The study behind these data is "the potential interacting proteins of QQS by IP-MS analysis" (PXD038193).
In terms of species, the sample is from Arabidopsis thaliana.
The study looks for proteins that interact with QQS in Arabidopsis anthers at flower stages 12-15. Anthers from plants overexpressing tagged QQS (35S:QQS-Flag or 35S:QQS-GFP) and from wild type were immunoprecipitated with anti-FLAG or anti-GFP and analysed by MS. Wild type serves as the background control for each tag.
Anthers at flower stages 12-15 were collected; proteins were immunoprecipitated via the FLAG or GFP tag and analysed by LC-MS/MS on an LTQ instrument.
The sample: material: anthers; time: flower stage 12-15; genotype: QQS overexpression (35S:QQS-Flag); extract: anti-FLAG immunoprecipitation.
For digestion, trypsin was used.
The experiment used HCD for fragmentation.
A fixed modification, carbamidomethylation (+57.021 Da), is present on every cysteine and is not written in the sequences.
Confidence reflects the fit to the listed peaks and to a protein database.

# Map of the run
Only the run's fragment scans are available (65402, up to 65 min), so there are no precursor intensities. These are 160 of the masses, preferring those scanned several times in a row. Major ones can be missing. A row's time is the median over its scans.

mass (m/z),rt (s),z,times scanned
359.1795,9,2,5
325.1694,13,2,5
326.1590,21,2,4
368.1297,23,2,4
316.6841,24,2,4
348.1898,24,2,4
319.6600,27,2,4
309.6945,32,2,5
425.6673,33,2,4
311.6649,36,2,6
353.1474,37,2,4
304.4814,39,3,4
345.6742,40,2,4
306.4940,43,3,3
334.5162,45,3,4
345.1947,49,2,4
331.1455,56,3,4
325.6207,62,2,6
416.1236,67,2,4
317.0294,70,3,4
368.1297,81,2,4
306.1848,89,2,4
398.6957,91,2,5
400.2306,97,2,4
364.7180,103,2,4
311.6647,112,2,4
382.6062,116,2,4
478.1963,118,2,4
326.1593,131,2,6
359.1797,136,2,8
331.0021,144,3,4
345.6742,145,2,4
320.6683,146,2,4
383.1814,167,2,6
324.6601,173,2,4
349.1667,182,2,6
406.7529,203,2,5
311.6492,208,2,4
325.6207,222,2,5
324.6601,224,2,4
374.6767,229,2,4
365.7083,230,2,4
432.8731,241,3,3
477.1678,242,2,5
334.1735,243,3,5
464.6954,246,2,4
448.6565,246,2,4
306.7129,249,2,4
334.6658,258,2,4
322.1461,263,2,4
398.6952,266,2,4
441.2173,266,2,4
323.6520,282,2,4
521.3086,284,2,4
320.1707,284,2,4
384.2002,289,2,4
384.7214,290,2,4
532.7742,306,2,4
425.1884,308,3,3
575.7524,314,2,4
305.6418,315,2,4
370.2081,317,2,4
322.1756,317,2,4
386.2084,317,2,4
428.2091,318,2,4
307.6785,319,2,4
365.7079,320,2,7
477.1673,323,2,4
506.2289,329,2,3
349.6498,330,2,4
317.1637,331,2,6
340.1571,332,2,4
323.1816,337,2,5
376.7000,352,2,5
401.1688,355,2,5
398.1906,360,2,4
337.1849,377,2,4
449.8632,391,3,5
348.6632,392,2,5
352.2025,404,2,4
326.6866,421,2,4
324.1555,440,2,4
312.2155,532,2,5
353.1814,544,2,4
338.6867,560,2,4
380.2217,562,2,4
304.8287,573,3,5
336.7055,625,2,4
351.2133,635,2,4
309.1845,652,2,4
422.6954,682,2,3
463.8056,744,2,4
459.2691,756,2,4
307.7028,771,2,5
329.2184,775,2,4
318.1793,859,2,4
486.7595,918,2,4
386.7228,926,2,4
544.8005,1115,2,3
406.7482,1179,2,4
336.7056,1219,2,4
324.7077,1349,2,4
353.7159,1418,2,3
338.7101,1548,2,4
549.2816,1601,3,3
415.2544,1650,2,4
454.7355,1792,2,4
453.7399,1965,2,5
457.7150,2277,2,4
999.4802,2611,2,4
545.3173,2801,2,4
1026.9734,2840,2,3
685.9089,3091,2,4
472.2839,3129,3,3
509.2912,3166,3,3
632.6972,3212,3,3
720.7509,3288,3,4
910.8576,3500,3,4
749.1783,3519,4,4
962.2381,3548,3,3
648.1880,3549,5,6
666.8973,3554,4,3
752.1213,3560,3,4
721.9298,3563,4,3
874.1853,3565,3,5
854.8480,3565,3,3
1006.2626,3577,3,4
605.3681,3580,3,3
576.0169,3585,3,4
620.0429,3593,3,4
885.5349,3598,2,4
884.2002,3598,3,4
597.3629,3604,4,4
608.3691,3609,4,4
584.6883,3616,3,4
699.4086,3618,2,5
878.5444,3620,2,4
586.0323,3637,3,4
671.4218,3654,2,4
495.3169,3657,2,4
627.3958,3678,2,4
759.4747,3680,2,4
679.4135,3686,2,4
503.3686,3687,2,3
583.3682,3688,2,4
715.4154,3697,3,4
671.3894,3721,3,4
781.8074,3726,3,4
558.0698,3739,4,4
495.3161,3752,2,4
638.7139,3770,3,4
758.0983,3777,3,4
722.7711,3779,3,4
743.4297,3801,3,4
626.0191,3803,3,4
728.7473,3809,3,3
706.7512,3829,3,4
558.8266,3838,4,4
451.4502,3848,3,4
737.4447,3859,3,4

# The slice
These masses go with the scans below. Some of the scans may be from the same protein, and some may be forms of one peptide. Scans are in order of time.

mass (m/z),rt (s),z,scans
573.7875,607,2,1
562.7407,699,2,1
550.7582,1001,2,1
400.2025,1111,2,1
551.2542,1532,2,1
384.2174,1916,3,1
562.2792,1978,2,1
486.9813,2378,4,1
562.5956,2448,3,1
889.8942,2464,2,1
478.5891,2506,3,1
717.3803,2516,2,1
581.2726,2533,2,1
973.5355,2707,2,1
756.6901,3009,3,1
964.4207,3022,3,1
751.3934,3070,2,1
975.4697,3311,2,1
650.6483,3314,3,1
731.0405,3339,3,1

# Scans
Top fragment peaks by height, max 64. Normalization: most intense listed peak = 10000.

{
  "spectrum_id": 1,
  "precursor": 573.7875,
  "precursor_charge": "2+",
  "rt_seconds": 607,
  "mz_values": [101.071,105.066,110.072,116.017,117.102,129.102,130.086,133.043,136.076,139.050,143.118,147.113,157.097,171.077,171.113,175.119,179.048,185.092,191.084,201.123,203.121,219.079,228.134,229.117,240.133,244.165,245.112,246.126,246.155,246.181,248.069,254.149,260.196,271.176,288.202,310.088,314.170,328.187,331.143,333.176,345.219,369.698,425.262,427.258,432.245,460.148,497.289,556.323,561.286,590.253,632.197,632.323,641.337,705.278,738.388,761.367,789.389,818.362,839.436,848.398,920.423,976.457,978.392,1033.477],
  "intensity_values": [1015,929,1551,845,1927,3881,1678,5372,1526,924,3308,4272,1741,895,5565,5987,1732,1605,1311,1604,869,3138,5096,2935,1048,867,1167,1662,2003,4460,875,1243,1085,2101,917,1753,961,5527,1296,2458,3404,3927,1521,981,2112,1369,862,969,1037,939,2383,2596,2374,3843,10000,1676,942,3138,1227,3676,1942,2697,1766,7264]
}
Match: IGGASEAEVGEK (99%)
Source protein: Chaperonin CPN60, mitochondrial (CPN60, P29197)
Peak labels: 147.113 -> y1; 333.176 -> y3; 432.245 -> y4; 561.286 -> y5; 632.323 -> y6; 761.367 -> y7; 848.398 -> y8; 976.457 -> y10; 1033.477 -> y11; 171.113 -> b2; 228.134 -> b3; 129.102 -> y1-18; 130.086 -> y1-17; 143.118 -> a2
Likely interfering peptide: VACLDDNDAR, 2+, precursor 574.75. Ions: 175.119 -> y1; 246.155 -> y2; 331.143 -> b3; 590.253 -> y5; 705.278 -> y6; 818.362 -> y7; 978.392 -> y8

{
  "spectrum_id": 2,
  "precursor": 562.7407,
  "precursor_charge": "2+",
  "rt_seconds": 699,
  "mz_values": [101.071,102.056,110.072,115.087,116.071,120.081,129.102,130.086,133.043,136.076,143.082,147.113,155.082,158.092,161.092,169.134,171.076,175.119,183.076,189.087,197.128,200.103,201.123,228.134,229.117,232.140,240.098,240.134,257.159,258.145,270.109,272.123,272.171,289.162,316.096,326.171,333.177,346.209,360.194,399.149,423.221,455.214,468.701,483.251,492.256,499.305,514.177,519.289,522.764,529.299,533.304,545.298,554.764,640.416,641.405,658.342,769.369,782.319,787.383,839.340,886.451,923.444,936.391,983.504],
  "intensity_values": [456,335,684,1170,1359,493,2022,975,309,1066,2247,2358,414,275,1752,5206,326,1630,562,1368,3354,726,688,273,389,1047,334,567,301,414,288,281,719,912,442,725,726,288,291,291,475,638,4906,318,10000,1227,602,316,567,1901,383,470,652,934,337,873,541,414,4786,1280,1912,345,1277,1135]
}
Match: STPGDEDFEK (99%)
Source protein: Myrosinase 1 (TGG1, P37702)
Peak labels: 147.113 -> y1; 423.221 -> y3; 782.319 -> y6; 839.340 -> y7; 936.391 -> y8; 468.701 -> y8(2+); 189.087 -> b2; 129.102 -> y1-18; 130.086 -> y1-17; 171.076 -> b2-18; 161.092 -> a2; 258.145 -> a3; 270.109 -> internal PGD; 399.149 -> internal PGDE; 514.177 -> internal PGDED; 102.056 -> Imm-E; 120.081 -> Imm-F

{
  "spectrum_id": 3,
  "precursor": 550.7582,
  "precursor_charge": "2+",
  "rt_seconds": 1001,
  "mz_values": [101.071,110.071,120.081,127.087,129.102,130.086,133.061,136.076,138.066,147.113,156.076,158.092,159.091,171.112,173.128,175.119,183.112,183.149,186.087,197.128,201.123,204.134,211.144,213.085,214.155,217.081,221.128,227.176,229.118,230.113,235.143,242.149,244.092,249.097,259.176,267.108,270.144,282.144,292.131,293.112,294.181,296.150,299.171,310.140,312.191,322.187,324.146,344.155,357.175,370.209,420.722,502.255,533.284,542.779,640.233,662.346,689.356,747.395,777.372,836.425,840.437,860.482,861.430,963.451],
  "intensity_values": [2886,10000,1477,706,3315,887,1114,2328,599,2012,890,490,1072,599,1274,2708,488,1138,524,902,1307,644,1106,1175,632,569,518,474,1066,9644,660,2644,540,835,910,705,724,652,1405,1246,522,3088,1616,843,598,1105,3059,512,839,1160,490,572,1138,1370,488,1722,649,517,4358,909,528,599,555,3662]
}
Match: HWDITSGER (98%)
Source protein: tRNA-dihydrouridine(47) synthase [NAD(P)(+)]-like (At4g38890, Q9T0J6)
Peak labels: 175.119 -> y1; 662.346 -> y6; 777.372 -> y7; 963.451 -> y8; 324.146 -> b2; 158.092 -> y1-17; 344.155 -> y3-17; 296.150 -> a2; 110.071 -> Imm-H; 159.091 -> Imm-W

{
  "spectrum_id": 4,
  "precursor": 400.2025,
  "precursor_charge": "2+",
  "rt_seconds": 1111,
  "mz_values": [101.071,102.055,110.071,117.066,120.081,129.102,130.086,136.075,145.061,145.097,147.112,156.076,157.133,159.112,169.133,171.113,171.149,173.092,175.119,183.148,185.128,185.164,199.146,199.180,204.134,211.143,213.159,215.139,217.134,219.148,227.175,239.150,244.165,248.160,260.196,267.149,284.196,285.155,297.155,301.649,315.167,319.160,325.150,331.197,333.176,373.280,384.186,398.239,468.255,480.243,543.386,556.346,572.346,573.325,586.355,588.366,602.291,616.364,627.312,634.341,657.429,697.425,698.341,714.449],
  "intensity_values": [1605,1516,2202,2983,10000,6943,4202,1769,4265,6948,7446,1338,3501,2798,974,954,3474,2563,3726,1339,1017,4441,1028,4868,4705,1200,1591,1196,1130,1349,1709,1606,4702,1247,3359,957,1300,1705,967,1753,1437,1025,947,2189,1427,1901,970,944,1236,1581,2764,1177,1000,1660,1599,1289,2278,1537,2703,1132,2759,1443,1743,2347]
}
Match: TAFFEGK (99%)
Source protein: tRNA-dihydrouridine(47) synthase [NAD(P)(+)]-like (At4g38890, Q9T0J6)
Peak labels: 147.112 -> y1; 204.134 -> y2; 333.176 -> y3; 480.243 -> y4; 627.312 -> y5; 173.092 -> b2; 129.102 -> y1-18; 130.086 -> y1-17; 315.167 -> y3-18; 145.097 -> a2; 102.055 -> Imm-E; 120.081 -> Imm-F

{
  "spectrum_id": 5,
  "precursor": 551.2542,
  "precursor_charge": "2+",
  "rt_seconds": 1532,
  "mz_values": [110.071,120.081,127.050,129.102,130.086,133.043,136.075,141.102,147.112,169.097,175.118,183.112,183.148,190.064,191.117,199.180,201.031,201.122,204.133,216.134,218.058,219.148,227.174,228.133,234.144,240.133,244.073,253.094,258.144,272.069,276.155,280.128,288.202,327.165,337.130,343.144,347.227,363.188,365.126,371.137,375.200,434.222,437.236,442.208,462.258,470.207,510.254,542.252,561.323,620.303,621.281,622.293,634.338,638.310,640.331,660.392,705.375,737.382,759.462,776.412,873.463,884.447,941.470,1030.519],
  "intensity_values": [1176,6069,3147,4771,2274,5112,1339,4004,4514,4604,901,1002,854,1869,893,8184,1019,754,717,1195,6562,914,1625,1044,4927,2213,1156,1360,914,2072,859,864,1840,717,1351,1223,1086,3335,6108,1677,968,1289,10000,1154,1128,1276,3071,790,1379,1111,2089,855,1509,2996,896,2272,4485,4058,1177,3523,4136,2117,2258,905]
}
Match: CGFVQFSEK (99%)
Source protein: Polyadenylate-binding protein RBP45B (RBP45B, Q9SAB3)
Peak labels: 147.112 -> y1; 276.155 -> y2; 363.188 -> y3; 510.254 -> y4; 638.310 -> y5; 737.382 -> y6; 884.447 -> y7; 941.470 -> y8; 218.058 -> b2; 365.126 -> b3; 129.102 -> y1-18; 130.086 -> y1-17; 258.144 -> y2-18; 620.303 -> y5-18; 621.281 -> y5-17; 133.043 -> a1; 190.064 -> a2; 337.130 -> a3; 542.252 -> precursor-18(2+); 375.200 -> internal FVQ; 120.081 -> Imm-F

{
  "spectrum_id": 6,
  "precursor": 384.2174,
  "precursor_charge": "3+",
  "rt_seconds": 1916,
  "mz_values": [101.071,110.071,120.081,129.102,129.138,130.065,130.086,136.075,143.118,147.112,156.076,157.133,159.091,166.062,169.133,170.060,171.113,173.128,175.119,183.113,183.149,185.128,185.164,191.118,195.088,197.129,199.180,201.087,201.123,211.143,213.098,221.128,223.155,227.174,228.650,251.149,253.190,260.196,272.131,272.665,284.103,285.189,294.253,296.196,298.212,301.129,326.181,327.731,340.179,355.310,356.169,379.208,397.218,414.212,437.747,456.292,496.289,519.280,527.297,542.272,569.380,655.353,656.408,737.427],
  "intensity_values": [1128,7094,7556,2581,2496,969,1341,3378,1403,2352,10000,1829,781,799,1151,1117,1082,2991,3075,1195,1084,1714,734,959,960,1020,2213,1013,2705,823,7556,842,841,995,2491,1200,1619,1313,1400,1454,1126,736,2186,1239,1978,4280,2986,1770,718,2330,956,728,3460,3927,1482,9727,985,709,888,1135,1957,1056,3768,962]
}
Match: LYHLQVALGH (99%)
Source protein: Glutathione S-transferase DHAR1, mitochondrial (DHAR1, Q9FWR4)
Peak labels: 156.076 -> y1; 213.098 -> y2; 326.181 -> y3; 397.218 -> y4; 496.289 -> y5; 737.427 -> y7; 437.747 -> y8(2+); 519.280 -> y9(2+); 414.212 -> b3; 527.297 -> b4; 655.353 -> b5; 195.088 -> y2-18; 379.208 -> y4-18; 542.272 -> internal YHLQ; 101.071 -> Imm-Q; 110.071 -> Imm-H; 136.075 -> Imm-Y

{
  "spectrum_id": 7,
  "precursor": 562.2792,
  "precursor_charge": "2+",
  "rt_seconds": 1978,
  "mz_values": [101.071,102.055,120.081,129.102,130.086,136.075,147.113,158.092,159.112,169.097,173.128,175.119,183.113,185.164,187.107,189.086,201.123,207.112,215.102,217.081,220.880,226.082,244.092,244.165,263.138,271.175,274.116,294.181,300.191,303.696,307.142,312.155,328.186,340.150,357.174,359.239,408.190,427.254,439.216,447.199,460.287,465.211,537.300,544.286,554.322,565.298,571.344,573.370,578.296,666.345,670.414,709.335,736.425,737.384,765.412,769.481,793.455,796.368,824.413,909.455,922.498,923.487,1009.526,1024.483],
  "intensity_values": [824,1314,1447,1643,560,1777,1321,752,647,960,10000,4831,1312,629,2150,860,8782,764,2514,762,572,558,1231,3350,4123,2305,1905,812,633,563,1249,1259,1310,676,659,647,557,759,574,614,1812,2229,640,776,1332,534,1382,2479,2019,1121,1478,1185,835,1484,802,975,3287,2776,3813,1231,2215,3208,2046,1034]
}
Match: VDLSMLGTCK (99%)
Source protein: Chaperonin CPN60, mitochondrial (CPN60, P29197)
Peak labels: 147.113 -> y1; 307.142 -> y2; 408.190 -> y3; 465.211 -> y4; 578.296 -> y5; 709.335 -> y6; 796.368 -> y7; 909.455 -> y8; 1024.483 -> y9; 215.102 -> b2; 328.186 -> b3; 129.102 -> y1-18; 130.086 -> y1-17; 447.199 -> y4-18; 187.107 -> a2; 300.191 -> a3
Likely interfering peptide: LSEGYLTLAR, 2+, precursor 561.81. Ions: 175.119 -> y1; 201.123 -> b2; 359.239 -> y3; 460.287 -> y4; 573.370 -> y5; 793.455 -> y7; 922.498 -> y8; 1009.526 -> y9

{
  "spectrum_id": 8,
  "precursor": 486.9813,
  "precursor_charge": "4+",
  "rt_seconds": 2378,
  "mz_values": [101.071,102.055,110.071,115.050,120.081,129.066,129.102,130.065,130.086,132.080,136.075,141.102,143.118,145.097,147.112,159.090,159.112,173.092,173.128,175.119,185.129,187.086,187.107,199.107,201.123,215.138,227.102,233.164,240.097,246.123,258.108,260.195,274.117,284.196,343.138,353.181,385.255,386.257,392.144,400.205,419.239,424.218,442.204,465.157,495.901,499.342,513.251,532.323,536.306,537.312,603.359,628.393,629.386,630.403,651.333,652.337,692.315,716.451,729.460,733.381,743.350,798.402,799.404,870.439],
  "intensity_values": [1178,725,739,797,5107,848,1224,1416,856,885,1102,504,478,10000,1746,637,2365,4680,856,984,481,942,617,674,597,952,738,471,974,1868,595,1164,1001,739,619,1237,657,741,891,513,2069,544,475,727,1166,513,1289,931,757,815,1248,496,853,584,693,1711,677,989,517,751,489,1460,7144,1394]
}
Match: SWSVPESFPHVHNYMK (90%)
Source protein: Glutathione S-transferase DHAR1, mitochondrial (DHAR1, Q9FWR4)
Peak labels: 147.112 -> y1; 692.315 -> y5; 513.251 -> y8(2+); 743.350 -> y12(2+); 495.901 -> y12(3+); 274.117 -> b2; 129.102 -> y1-18; 130.086 -> y1-17; 343.138 -> b3-18; 442.204 -> b4-18; 246.123 -> a2; 102.055 -> Imm-E; 110.071 -> Imm-H; 120.081 -> Imm-F; 136.075 -> Imm-Y; 159.090 -> Imm-W

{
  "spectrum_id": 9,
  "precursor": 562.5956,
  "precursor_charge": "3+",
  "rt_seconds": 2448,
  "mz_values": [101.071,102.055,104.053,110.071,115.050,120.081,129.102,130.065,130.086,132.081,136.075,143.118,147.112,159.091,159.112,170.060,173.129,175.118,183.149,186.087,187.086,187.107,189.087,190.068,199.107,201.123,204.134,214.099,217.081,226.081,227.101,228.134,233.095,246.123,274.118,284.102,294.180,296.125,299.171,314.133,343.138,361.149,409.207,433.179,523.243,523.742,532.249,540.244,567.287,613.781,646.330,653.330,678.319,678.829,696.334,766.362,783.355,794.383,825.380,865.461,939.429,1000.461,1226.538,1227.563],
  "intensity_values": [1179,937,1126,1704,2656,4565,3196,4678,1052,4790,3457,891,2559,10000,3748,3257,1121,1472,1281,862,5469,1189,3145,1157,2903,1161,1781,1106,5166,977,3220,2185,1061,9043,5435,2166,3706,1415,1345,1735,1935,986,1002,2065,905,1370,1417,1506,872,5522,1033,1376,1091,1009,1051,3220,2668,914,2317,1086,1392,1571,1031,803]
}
Compared with scan 8, the neutral mass is about 259.13 Da lighter. Recurring here: scan 8's b2. Shifted by that mass, divided by the ion's charge: that scan's y5 to 433.179 (y3 here), y12(2+) to 613.781 (y10(2+) here).
Match: SWSVPESFPHVHNY (99%)
Source protein: Glutathione S-transferase DHAR1, mitochondrial (DHAR1, Q9FWR4)
Peak labels: 296.125 -> y2; 433.179 -> y3; 532.249 -> y4; 766.362 -> y6; 1000.461 -> y8; 613.781 -> y10(2+); 274.118 -> b2; 361.149 -> b3; 343.138 -> b3-18; 246.123 -> a2; 314.133 -> internal PES; 102.055 -> Imm-E; 110.071 -> Imm-H; 120.081 -> Imm-F; 136.075 -> Imm-Y; 159.091 -> Imm-W

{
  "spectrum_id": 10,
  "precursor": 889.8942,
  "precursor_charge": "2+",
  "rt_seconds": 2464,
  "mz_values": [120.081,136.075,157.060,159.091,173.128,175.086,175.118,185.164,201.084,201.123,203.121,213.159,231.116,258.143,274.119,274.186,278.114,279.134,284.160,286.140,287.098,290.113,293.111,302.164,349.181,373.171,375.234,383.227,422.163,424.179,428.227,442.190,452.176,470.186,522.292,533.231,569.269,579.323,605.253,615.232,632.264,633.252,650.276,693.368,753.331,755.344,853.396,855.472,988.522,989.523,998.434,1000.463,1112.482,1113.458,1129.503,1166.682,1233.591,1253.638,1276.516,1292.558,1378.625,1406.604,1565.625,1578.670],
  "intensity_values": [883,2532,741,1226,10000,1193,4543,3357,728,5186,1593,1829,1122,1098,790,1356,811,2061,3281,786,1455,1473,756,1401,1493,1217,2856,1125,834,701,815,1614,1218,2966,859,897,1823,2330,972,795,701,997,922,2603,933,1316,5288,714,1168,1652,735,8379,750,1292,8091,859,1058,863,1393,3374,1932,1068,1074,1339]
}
Match: SLGDNYEFCNGFTVR (99%)
Source protein: Myrosinase 1 (TGG1, P37702)
Peak labels: 175.118 -> y1; 274.186 -> y2; 375.234 -> y3; 579.323 -> y5; 693.368 -> y6; 853.396 -> y7; 1000.463 -> y8; 1129.503 -> y9; 1292.558 -> y10; 1406.604 -> y11; 1578.670 -> y13; 201.123 -> b2; 258.143 -> b3; 373.171 -> b4; 650.276 -> b6; 1112.482 -> y9-17; 470.186 -> b5-17; 632.264 -> b6-18; 633.252 -> b6-17; 173.128 -> a2; 278.114 -> internal NY; 286.140 -> internal LGD; 287.098 -> internal GDN; 293.111 -> internal YE; 120.081 -> Imm-F; 136.075 -> Imm-Y

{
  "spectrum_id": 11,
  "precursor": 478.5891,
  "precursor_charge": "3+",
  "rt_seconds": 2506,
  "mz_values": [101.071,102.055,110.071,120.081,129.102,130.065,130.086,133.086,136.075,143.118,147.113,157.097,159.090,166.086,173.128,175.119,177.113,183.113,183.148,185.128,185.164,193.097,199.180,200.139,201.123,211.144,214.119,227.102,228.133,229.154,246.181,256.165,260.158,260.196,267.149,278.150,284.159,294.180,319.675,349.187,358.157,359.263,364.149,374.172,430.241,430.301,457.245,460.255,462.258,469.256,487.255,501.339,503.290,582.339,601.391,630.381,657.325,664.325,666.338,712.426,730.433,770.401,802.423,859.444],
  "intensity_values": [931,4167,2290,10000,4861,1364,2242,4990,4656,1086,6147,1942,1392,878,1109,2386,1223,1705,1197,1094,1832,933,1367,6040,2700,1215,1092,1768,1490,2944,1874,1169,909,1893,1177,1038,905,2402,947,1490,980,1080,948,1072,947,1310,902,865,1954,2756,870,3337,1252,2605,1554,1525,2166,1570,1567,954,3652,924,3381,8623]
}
Match: LPEFSETEAALVK (99%)
Source protein: Myrosinase 1 (TGG1, P37702)
Peak labels: 147.113 -> y1; 246.181 -> y2; 359.263 -> y3; 430.301 -> y4; 501.339 -> y5; 630.381 -> y6; 211.144 -> b2; 487.255 -> b4; 129.102 -> y1-18; 130.086 -> y1-17; 229.154 -> y2-17; 183.148 -> a2; 256.165 -> internal AAL; 364.149 -> internal EFS; 374.172 -> internal PEF; 102.055 -> Imm-E; 120.081 -> Imm-F

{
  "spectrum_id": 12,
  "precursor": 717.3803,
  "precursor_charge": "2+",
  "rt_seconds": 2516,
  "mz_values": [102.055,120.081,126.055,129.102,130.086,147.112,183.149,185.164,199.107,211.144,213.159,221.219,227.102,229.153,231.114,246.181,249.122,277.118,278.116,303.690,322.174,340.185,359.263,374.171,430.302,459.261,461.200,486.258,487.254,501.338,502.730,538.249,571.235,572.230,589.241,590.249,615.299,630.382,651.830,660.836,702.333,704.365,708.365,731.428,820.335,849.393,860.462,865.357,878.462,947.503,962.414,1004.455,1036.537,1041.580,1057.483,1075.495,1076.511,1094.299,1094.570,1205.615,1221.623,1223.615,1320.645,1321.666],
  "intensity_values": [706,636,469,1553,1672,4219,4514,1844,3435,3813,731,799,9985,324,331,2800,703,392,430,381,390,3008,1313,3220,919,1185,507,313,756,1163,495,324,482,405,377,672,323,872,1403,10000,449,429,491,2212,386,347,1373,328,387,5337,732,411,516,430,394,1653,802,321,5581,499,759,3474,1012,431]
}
The same neutral mass as scan 11, at another charge and at about the same time. Shared peaks include that scan's b2, b4, y1, y2, y3, y4, y5 and y6.
Match: LPEFSETEAALVK (99%)
Source protein: Myrosinase 1 (TGG1, P37702)
Peak labels: 147.112 -> y1; 246.181 -> y2; 359.263 -> y3; 430.302 -> y4; 501.338 -> y5; 630.382 -> y6; 731.428 -> y7; 860.462 -> y8; 947.503 -> y9; 1094.570 -> y10; 1223.615 -> y11; 660.836 -> y12(2+); 211.144 -> b2; 340.185 -> b3; 487.254 -> b4; 1004.455 -> b9; 1075.495 -> b10; 129.102 -> y1-18; 130.086 -> y1-17; 229.153 -> y2-17; 651.830 -> y12-18(2+); 322.174 -> b3-18; 1057.483 -> b10-18; 183.149 -> a2; 459.261 -> a4; 185.164 -> internal LV-28; 199.107 -> internal PE-28; 213.159 -> internal LV; 227.102 -> internal PE; 249.122 -> internal EF-28; 277.118 -> internal EF; 374.171 -> internal PEF; 461.200 -> internal PEFS; 590.249 -> internal PEFSE; 102.055 -> Imm-E; 120.081 -> Imm-F

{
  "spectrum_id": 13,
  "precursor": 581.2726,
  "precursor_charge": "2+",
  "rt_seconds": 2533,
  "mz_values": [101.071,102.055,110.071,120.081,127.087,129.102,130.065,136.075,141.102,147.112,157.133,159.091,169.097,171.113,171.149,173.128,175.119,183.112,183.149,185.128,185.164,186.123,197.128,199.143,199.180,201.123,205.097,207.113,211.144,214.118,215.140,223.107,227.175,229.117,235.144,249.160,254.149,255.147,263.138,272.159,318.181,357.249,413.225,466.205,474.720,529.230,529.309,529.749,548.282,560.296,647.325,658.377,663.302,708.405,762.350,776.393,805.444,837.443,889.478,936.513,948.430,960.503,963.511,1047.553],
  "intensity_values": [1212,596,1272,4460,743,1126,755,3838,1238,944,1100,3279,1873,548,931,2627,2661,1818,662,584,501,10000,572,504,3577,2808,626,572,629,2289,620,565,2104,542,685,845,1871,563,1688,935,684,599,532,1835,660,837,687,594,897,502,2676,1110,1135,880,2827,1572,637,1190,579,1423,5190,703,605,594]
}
Match: NVWDSFTHR (99%)
Source protein: Myrosinase 1 (TGG1, P37702)
Peak labels: 175.119 -> y1; 413.225 -> y3; 560.296 -> y4; 647.325 -> y5; 762.350 -> y6; 948.430 -> y7; 474.720 -> y7(2+); 214.118 -> b2; 466.205 -> y7-17(2+); 186.123 -> a2; 110.071 -> Imm-H; 120.081 -> Imm-F; 159.091 -> Imm-W

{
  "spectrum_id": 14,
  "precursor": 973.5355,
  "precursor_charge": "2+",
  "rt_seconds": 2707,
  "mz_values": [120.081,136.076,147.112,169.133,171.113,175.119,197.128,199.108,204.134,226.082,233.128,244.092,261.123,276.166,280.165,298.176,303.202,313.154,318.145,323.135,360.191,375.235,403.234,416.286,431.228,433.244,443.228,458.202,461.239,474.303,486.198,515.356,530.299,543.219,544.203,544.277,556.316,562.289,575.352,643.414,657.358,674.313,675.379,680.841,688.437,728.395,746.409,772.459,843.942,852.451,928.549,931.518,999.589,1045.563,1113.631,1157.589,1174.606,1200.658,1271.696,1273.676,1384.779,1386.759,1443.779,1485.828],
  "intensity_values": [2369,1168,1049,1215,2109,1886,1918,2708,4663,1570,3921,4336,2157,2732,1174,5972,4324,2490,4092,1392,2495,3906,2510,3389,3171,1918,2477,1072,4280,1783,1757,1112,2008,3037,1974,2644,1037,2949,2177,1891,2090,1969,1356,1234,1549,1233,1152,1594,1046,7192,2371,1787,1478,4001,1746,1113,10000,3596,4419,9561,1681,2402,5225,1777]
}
Match: TPVYTIASNAGVEGAVIVGK (99%)
Source protein: Chaperonin CPN60, mitochondrial (CPN60, P29197)
Peak labels: 147.112 -> y1; 204.134 -> y2; 303.202 -> y3; 416.286 -> y4; 515.356 -> y5; 643.414 -> y7; 772.459 -> y8; 928.549 -> y10; 999.589 -> y11; 1113.631 -> y12; 1200.658 -> y13; 1271.696 -> y14; 1384.779 -> y15; 1485.828 -> y16; 199.108 -> b2; 298.176 -> b3; 461.239 -> b4; 562.289 -> b5; 746.409 -> b7; 1174.606 -> b12; 280.165 -> b3-18; 443.228 -> b4-18; 544.277 -> b5-18; 657.358 -> b6-18; 728.395 -> b7-18; 1157.589 -> b12-17; 171.113 -> a2; 433.244 -> a4; 169.133 -> internal PV-28; 197.128 -> internal PV; 360.191 -> internal PVY; 136.076 -> Imm-Y
Likely interfering peptide: ENPYGLVENNELTVVTR, 2+, precursor 973.99. Ions: 175.119 -> y1; 244.092 -> b2; 276.166 -> y2; 375.235 -> y3; 474.303 -> y4; 575.352 -> y5; 674.313 -> b6; 688.437 -> y6; 931.518 -> y8; 1045.563 -> y9; 1273.676 -> y11; 1386.759 -> y12; 1443.779 -> y13

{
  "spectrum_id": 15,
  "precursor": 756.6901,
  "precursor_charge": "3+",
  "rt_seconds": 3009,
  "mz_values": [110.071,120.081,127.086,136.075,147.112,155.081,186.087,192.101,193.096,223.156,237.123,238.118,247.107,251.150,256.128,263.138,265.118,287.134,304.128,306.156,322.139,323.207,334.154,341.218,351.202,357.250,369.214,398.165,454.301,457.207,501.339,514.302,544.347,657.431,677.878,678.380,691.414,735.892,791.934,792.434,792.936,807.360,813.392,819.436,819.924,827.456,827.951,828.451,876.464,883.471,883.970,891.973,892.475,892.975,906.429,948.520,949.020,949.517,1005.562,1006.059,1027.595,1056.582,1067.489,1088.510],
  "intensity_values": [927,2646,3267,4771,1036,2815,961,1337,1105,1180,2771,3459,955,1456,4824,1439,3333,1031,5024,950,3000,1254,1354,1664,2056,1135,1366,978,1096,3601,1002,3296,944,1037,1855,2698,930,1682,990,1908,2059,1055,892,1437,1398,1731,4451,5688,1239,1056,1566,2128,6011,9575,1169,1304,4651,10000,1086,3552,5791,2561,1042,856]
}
Match: QTGQVEGYGFIEFASHAAAER (60%)
Source protein: Polyadenylate-binding protein RBP45B (RBP45B, Q9SAB3), if the peptide is right
Peak labels: 1088.510 -> y10; 813.392 -> y15(2+); 287.134 -> b3; 1067.489 -> b10; 398.165 -> b4-17; 110.071 -> Imm-H; 120.081 -> Imm-F; 136.075 -> Imm-Y

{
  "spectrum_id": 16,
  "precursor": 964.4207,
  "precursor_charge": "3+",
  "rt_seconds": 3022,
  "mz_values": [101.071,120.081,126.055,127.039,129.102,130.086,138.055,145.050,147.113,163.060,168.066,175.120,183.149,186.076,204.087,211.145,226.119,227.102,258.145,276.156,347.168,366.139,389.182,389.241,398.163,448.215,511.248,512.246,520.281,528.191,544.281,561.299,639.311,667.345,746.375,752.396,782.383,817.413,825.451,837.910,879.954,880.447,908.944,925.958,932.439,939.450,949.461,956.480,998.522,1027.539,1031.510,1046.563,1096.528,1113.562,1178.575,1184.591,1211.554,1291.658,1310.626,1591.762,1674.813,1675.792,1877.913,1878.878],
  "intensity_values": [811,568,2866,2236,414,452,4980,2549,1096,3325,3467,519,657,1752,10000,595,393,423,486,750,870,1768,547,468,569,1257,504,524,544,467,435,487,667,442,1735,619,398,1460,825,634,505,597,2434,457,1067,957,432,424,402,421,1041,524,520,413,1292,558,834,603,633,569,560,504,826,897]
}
Match: FGLSYVDFAN[+1216.4229]ITGDR (90%)
Source protein: Myrosinase 1 (TGG1, P37702)
Peak labels: 175.120 -> y1; 347.168 -> y3; 448.215 -> y4; 561.299 -> y5; 746.375 -> y7; 667.345 -> b6; 138.055 -> ox HexNAc fragment; 168.066 -> ox HexNAc-2H2O; 186.076 -> ox HexNAc-H2O; 204.087 -> ox HexNAc; 366.139 -> ox HexHexNAc; 528.191 -> ox Hex2HexNAc; 837.910 -> Y0(2+); 939.450 -> Y1(2+); 1674.813 -> Y0; 258.145 -> internal GLS; 120.081 -> Imm-F

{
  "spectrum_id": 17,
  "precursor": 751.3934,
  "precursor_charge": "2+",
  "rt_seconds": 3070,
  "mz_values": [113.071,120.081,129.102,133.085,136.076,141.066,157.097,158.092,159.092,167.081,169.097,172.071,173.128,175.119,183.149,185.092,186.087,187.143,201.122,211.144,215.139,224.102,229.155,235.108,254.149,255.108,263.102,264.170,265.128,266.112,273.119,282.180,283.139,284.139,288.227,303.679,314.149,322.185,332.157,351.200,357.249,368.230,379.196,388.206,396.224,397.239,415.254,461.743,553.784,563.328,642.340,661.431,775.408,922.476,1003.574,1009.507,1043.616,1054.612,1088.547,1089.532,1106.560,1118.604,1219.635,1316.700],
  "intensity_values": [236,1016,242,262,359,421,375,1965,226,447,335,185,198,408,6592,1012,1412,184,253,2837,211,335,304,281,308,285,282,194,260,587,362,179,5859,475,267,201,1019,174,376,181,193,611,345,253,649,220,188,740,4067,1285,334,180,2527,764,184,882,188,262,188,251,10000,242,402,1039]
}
Match: NAPIPSFPDQLFR (99%)
Source protein: Polyadenylate-binding protein RBP45B (RBP45B, Q9SAB3)
Peak labels: 175.119 -> y1; 322.185 -> y2; 563.328 -> y4; 775.408 -> y6; 388.206 -> y6(2+); 922.476 -> y7; 461.743 -> y7(2+); 1009.507 -> y8; 1106.560 -> y9; 553.784 -> y9(2+); 1219.635 -> y10; 1316.700 -> y11; 186.087 -> b2; 283.139 -> b3; 396.224 -> b4; 1088.547 -> y9-18; 1089.532 -> y9-17; 265.128 -> b3-18; 266.112 -> b3-17; 379.196 -> b4-17; 158.092 -> a2; 368.230 -> a4; 157.097 -> internal PS-28; 167.081 -> internal PS-18; 169.097 -> internal AP; 183.149 -> internal PI-28; 185.092 -> internal PS; 211.144 -> internal PI; 235.108 -> internal SF; 282.180 -> internal API; 314.149 -> internal PSF-18; 332.157 -> internal PSF; 120.081 -> Imm-F

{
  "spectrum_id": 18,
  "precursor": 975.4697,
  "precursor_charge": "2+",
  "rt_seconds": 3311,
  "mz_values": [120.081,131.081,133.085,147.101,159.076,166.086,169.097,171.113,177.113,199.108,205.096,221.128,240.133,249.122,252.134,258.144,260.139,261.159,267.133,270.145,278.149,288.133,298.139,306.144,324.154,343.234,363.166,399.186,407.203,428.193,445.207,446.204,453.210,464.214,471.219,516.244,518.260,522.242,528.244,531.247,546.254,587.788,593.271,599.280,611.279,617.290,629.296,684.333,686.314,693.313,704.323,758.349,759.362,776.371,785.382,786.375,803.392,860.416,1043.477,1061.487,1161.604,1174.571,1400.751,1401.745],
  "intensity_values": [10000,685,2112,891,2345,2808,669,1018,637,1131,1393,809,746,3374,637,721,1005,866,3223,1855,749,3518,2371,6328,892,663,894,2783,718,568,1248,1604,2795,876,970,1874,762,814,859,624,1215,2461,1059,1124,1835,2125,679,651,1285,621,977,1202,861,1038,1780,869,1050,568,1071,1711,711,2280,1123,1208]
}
Match: TPAEFASVGSNIFGTFGTF (99%)
Source protein: Glutathione S-transferase DHAR1, mitochondrial (DHAR1, Q9FWR4)
Peak labels: 166.086 -> y1; 267.133 -> y2; 324.154 -> y3; 471.219 -> y4; 629.296 -> y6; 199.108 -> b2; 270.145 -> b3; 399.186 -> b4; 546.254 -> b5; 617.290 -> b6; 704.323 -> b7; 803.392 -> b8; 860.416 -> b9; 1061.487 -> b11; 1174.571 -> b12; 249.122 -> y2-18; 306.144 -> y3-18; 453.210 -> y4-18; 611.279 -> y6-18; 758.349 -> y7-18; 252.134 -> b3-18; 528.244 -> b5-18; 599.280 -> b6-18; 686.314 -> b7-18; 785.382 -> b8-18; 1043.477 -> b11-18; 171.113 -> a2; 518.260 -> a5; 131.081 -> internal AS-28; 159.076 -> internal AS; 169.097 -> internal PA; 205.096 -> internal FG; 240.133 -> internal ASV-18; 258.144 -> internal ASV; 261.159 -> internal IF; 298.139 -> internal PAE; 363.166 -> internal GTFG; 445.207 -> internal PAEF; 516.244 -> internal PAEFA; 120.081 -> Imm-F

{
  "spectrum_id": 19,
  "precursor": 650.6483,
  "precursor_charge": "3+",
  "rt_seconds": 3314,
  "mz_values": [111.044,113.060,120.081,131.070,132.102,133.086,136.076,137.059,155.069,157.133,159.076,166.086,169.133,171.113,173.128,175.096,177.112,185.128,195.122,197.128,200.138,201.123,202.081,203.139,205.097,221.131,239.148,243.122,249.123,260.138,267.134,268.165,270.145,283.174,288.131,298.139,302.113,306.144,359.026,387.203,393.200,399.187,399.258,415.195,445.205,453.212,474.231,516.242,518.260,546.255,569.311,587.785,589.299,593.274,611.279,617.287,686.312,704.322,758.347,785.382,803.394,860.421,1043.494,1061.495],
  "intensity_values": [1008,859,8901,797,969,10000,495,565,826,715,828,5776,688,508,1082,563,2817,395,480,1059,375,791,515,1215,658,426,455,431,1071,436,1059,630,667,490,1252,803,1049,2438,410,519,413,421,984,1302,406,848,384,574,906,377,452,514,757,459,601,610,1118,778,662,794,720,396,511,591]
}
Same neutral mass as scan 18, at another charge and at about the same time. The peaks in common include scan 18's b5, b6, b7, b8, b9, b11, y1 and y2.
Match: TPAEFASVGSNIFGTFGTF (99%)
Source protein: Glutathione S-transferase DHAR1, mitochondrial (DHAR1, Q9FWR4)
Peak labels: 166.086 -> y1; 267.134 -> y2; 270.145 -> b3; 399.187 -> b4; 546.255 -> b5; 617.287 -> b6; 704.322 -> b7; 803.394 -> b8; 860.421 -> b9; 1061.495 -> b11; 249.123 -> y2-18; 306.144 -> y3-18; 453.212 -> y4-18; 611.279 -> y6-18; 758.347 -> y7-18; 686.312 -> b7-18; 785.382 -> b8-18; 1043.494 -> b11-18; 171.113 -> a2; 518.260 -> a5; 589.299 -> a6; 159.076 -> internal AS; 202.081 -> internal SN; 205.097 -> internal FG; 298.139 -> internal PAE; 445.205 -> internal PAEF; 516.242 -> internal PAEFA; 120.081 -> Imm-F

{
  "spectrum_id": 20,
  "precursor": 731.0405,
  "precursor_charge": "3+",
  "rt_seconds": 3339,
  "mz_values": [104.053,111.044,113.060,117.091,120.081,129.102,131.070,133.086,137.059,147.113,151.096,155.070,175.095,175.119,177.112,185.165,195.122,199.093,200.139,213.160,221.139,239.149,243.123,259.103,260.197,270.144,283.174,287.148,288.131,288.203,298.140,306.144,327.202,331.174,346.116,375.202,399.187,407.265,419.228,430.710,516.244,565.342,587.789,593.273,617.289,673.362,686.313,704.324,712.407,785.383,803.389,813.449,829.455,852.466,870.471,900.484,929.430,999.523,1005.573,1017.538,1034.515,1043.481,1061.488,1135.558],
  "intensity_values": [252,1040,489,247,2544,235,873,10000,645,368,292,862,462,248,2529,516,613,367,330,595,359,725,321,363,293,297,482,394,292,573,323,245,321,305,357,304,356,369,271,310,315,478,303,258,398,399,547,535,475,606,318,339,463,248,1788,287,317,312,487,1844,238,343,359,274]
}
Against scan 18, this peptide measures about 241.17 Da heavier. The peaks in common include that scan's b3, b4, b6, b7, b8 and b11. Moved by the same mass: that scan's y1 to 407.265 (y3 here), y4 to 712.407 (y6 here), y6 to 870.471 (y8 here).
Match: TPAEFASVGSNIFGTFGTFLK (99%)
Source protein: Glutathione S-transferase DHAR1, mitochondrial (DHAR1, Q9FWR4)
Peak labels: 147.113 -> y1; 260.197 -> y2; 407.265 -> y3; 712.407 -> y6; 813.449 -> y7; 870.471 -> y8; 1017.538 -> y9; 270.144 -> b3; 399.187 -> b4; 617.289 -> b6; 704.324 -> b7; 803.389 -> b8; 1061.488 -> b11; 129.102 -> y1-18; 852.466 -> y8-18; 999.523 -> y9-18; 686.313 -> b7-18; 785.383 -> b8-18; 929.430 -> b10-18; 1043.481 -> b11-18; 259.103 -> internal GSN; 288.131 -> internal FAS-18; 298.140 -> internal PAE; 306.144 -> internal FAS; 375.202 -> internal NIF; 419.228 -> internal IFGT; 516.244 -> internal PAEFA; 120.081 -> Imm-F

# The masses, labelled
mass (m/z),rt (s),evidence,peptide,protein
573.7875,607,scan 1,IGGASEAEVGEK,CPN60
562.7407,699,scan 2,STPGDEDFEK,TGG1
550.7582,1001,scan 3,HWDITSGER,At4g38890
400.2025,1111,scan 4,TAFFEGK,At4g38890
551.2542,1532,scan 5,CGFVQFSEK,RBP45B
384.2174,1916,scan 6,LYHLQVALGH,DHAR1
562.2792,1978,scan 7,VDLSMLGTCK,CPN60
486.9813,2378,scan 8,SWSVPESFPHVHNYMK,DHAR1
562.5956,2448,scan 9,SWSVPESFPHVHNY,DHAR1
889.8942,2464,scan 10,SLGDNYEFCNGFTVR,TGG1
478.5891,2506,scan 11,LPEFSETEAALVK,TGG1
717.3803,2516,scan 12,LPEFSETEAALVK,TGG1
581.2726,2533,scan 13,NVWDSFTHR,TGG1
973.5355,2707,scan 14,TPVYTIASNAGVEGAVIVGK,CPN60
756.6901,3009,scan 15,QTGQVEGYGFIEFASHAAAER (uncertain),"RBP45B, if the peptide is right"
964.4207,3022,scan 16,FGLSYVDFAN[+1216.4229]ITGDR,TGG1
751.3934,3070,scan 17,NAPIPSFPDQLFR,RBP45B
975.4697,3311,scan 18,TPAEFASVGSNIFGTFGTF,DHAR1
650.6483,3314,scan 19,TPAEFASVGSNIFGTFGTF,DHAR1
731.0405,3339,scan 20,TPAEFASVGSNIFGTFGTFLK,DHAR1

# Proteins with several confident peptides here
- Scans 1, 7 and 14: 3 peptides of Chaperonin CPN60, mitochondrial (CPN60, P29197). These scans cover residues 342-351, 411-422 and 479-498 of its 577 residues.
- Scans 2, 10, 11, 12, 13 and 16: 5 peptides of Myrosinase 1 (TGG1, P37702). These scans cover residues 67-75, 325-337, 424-433 and 469-498 of its 541 residues.
- Scans 3 and 4: 2 peptides of tRNA-dihydrouridine(47) synthase [NAD(P)(+)]-like (At4g38890, Q9T0J6). These scans cover residues 471-477 and 574-582 of its 691 residues.
- Scans 5 and 17: 2 peptides of Polyadenylate-binding protein RBP45B (RBP45B, Q9SAB3). These scans cover residues 125-137 and 298-306 of its 405 residues. Scan 15 may belong here too.
- Scans 6, 8, 9, 18, 19 and 20: 5 peptides of Glutathione S-transferase DHAR1, mitochondrial (DHAR1, Q9FWR4). These scans cover residues 91-111, 158-167 and 170-185 of its 213 residues.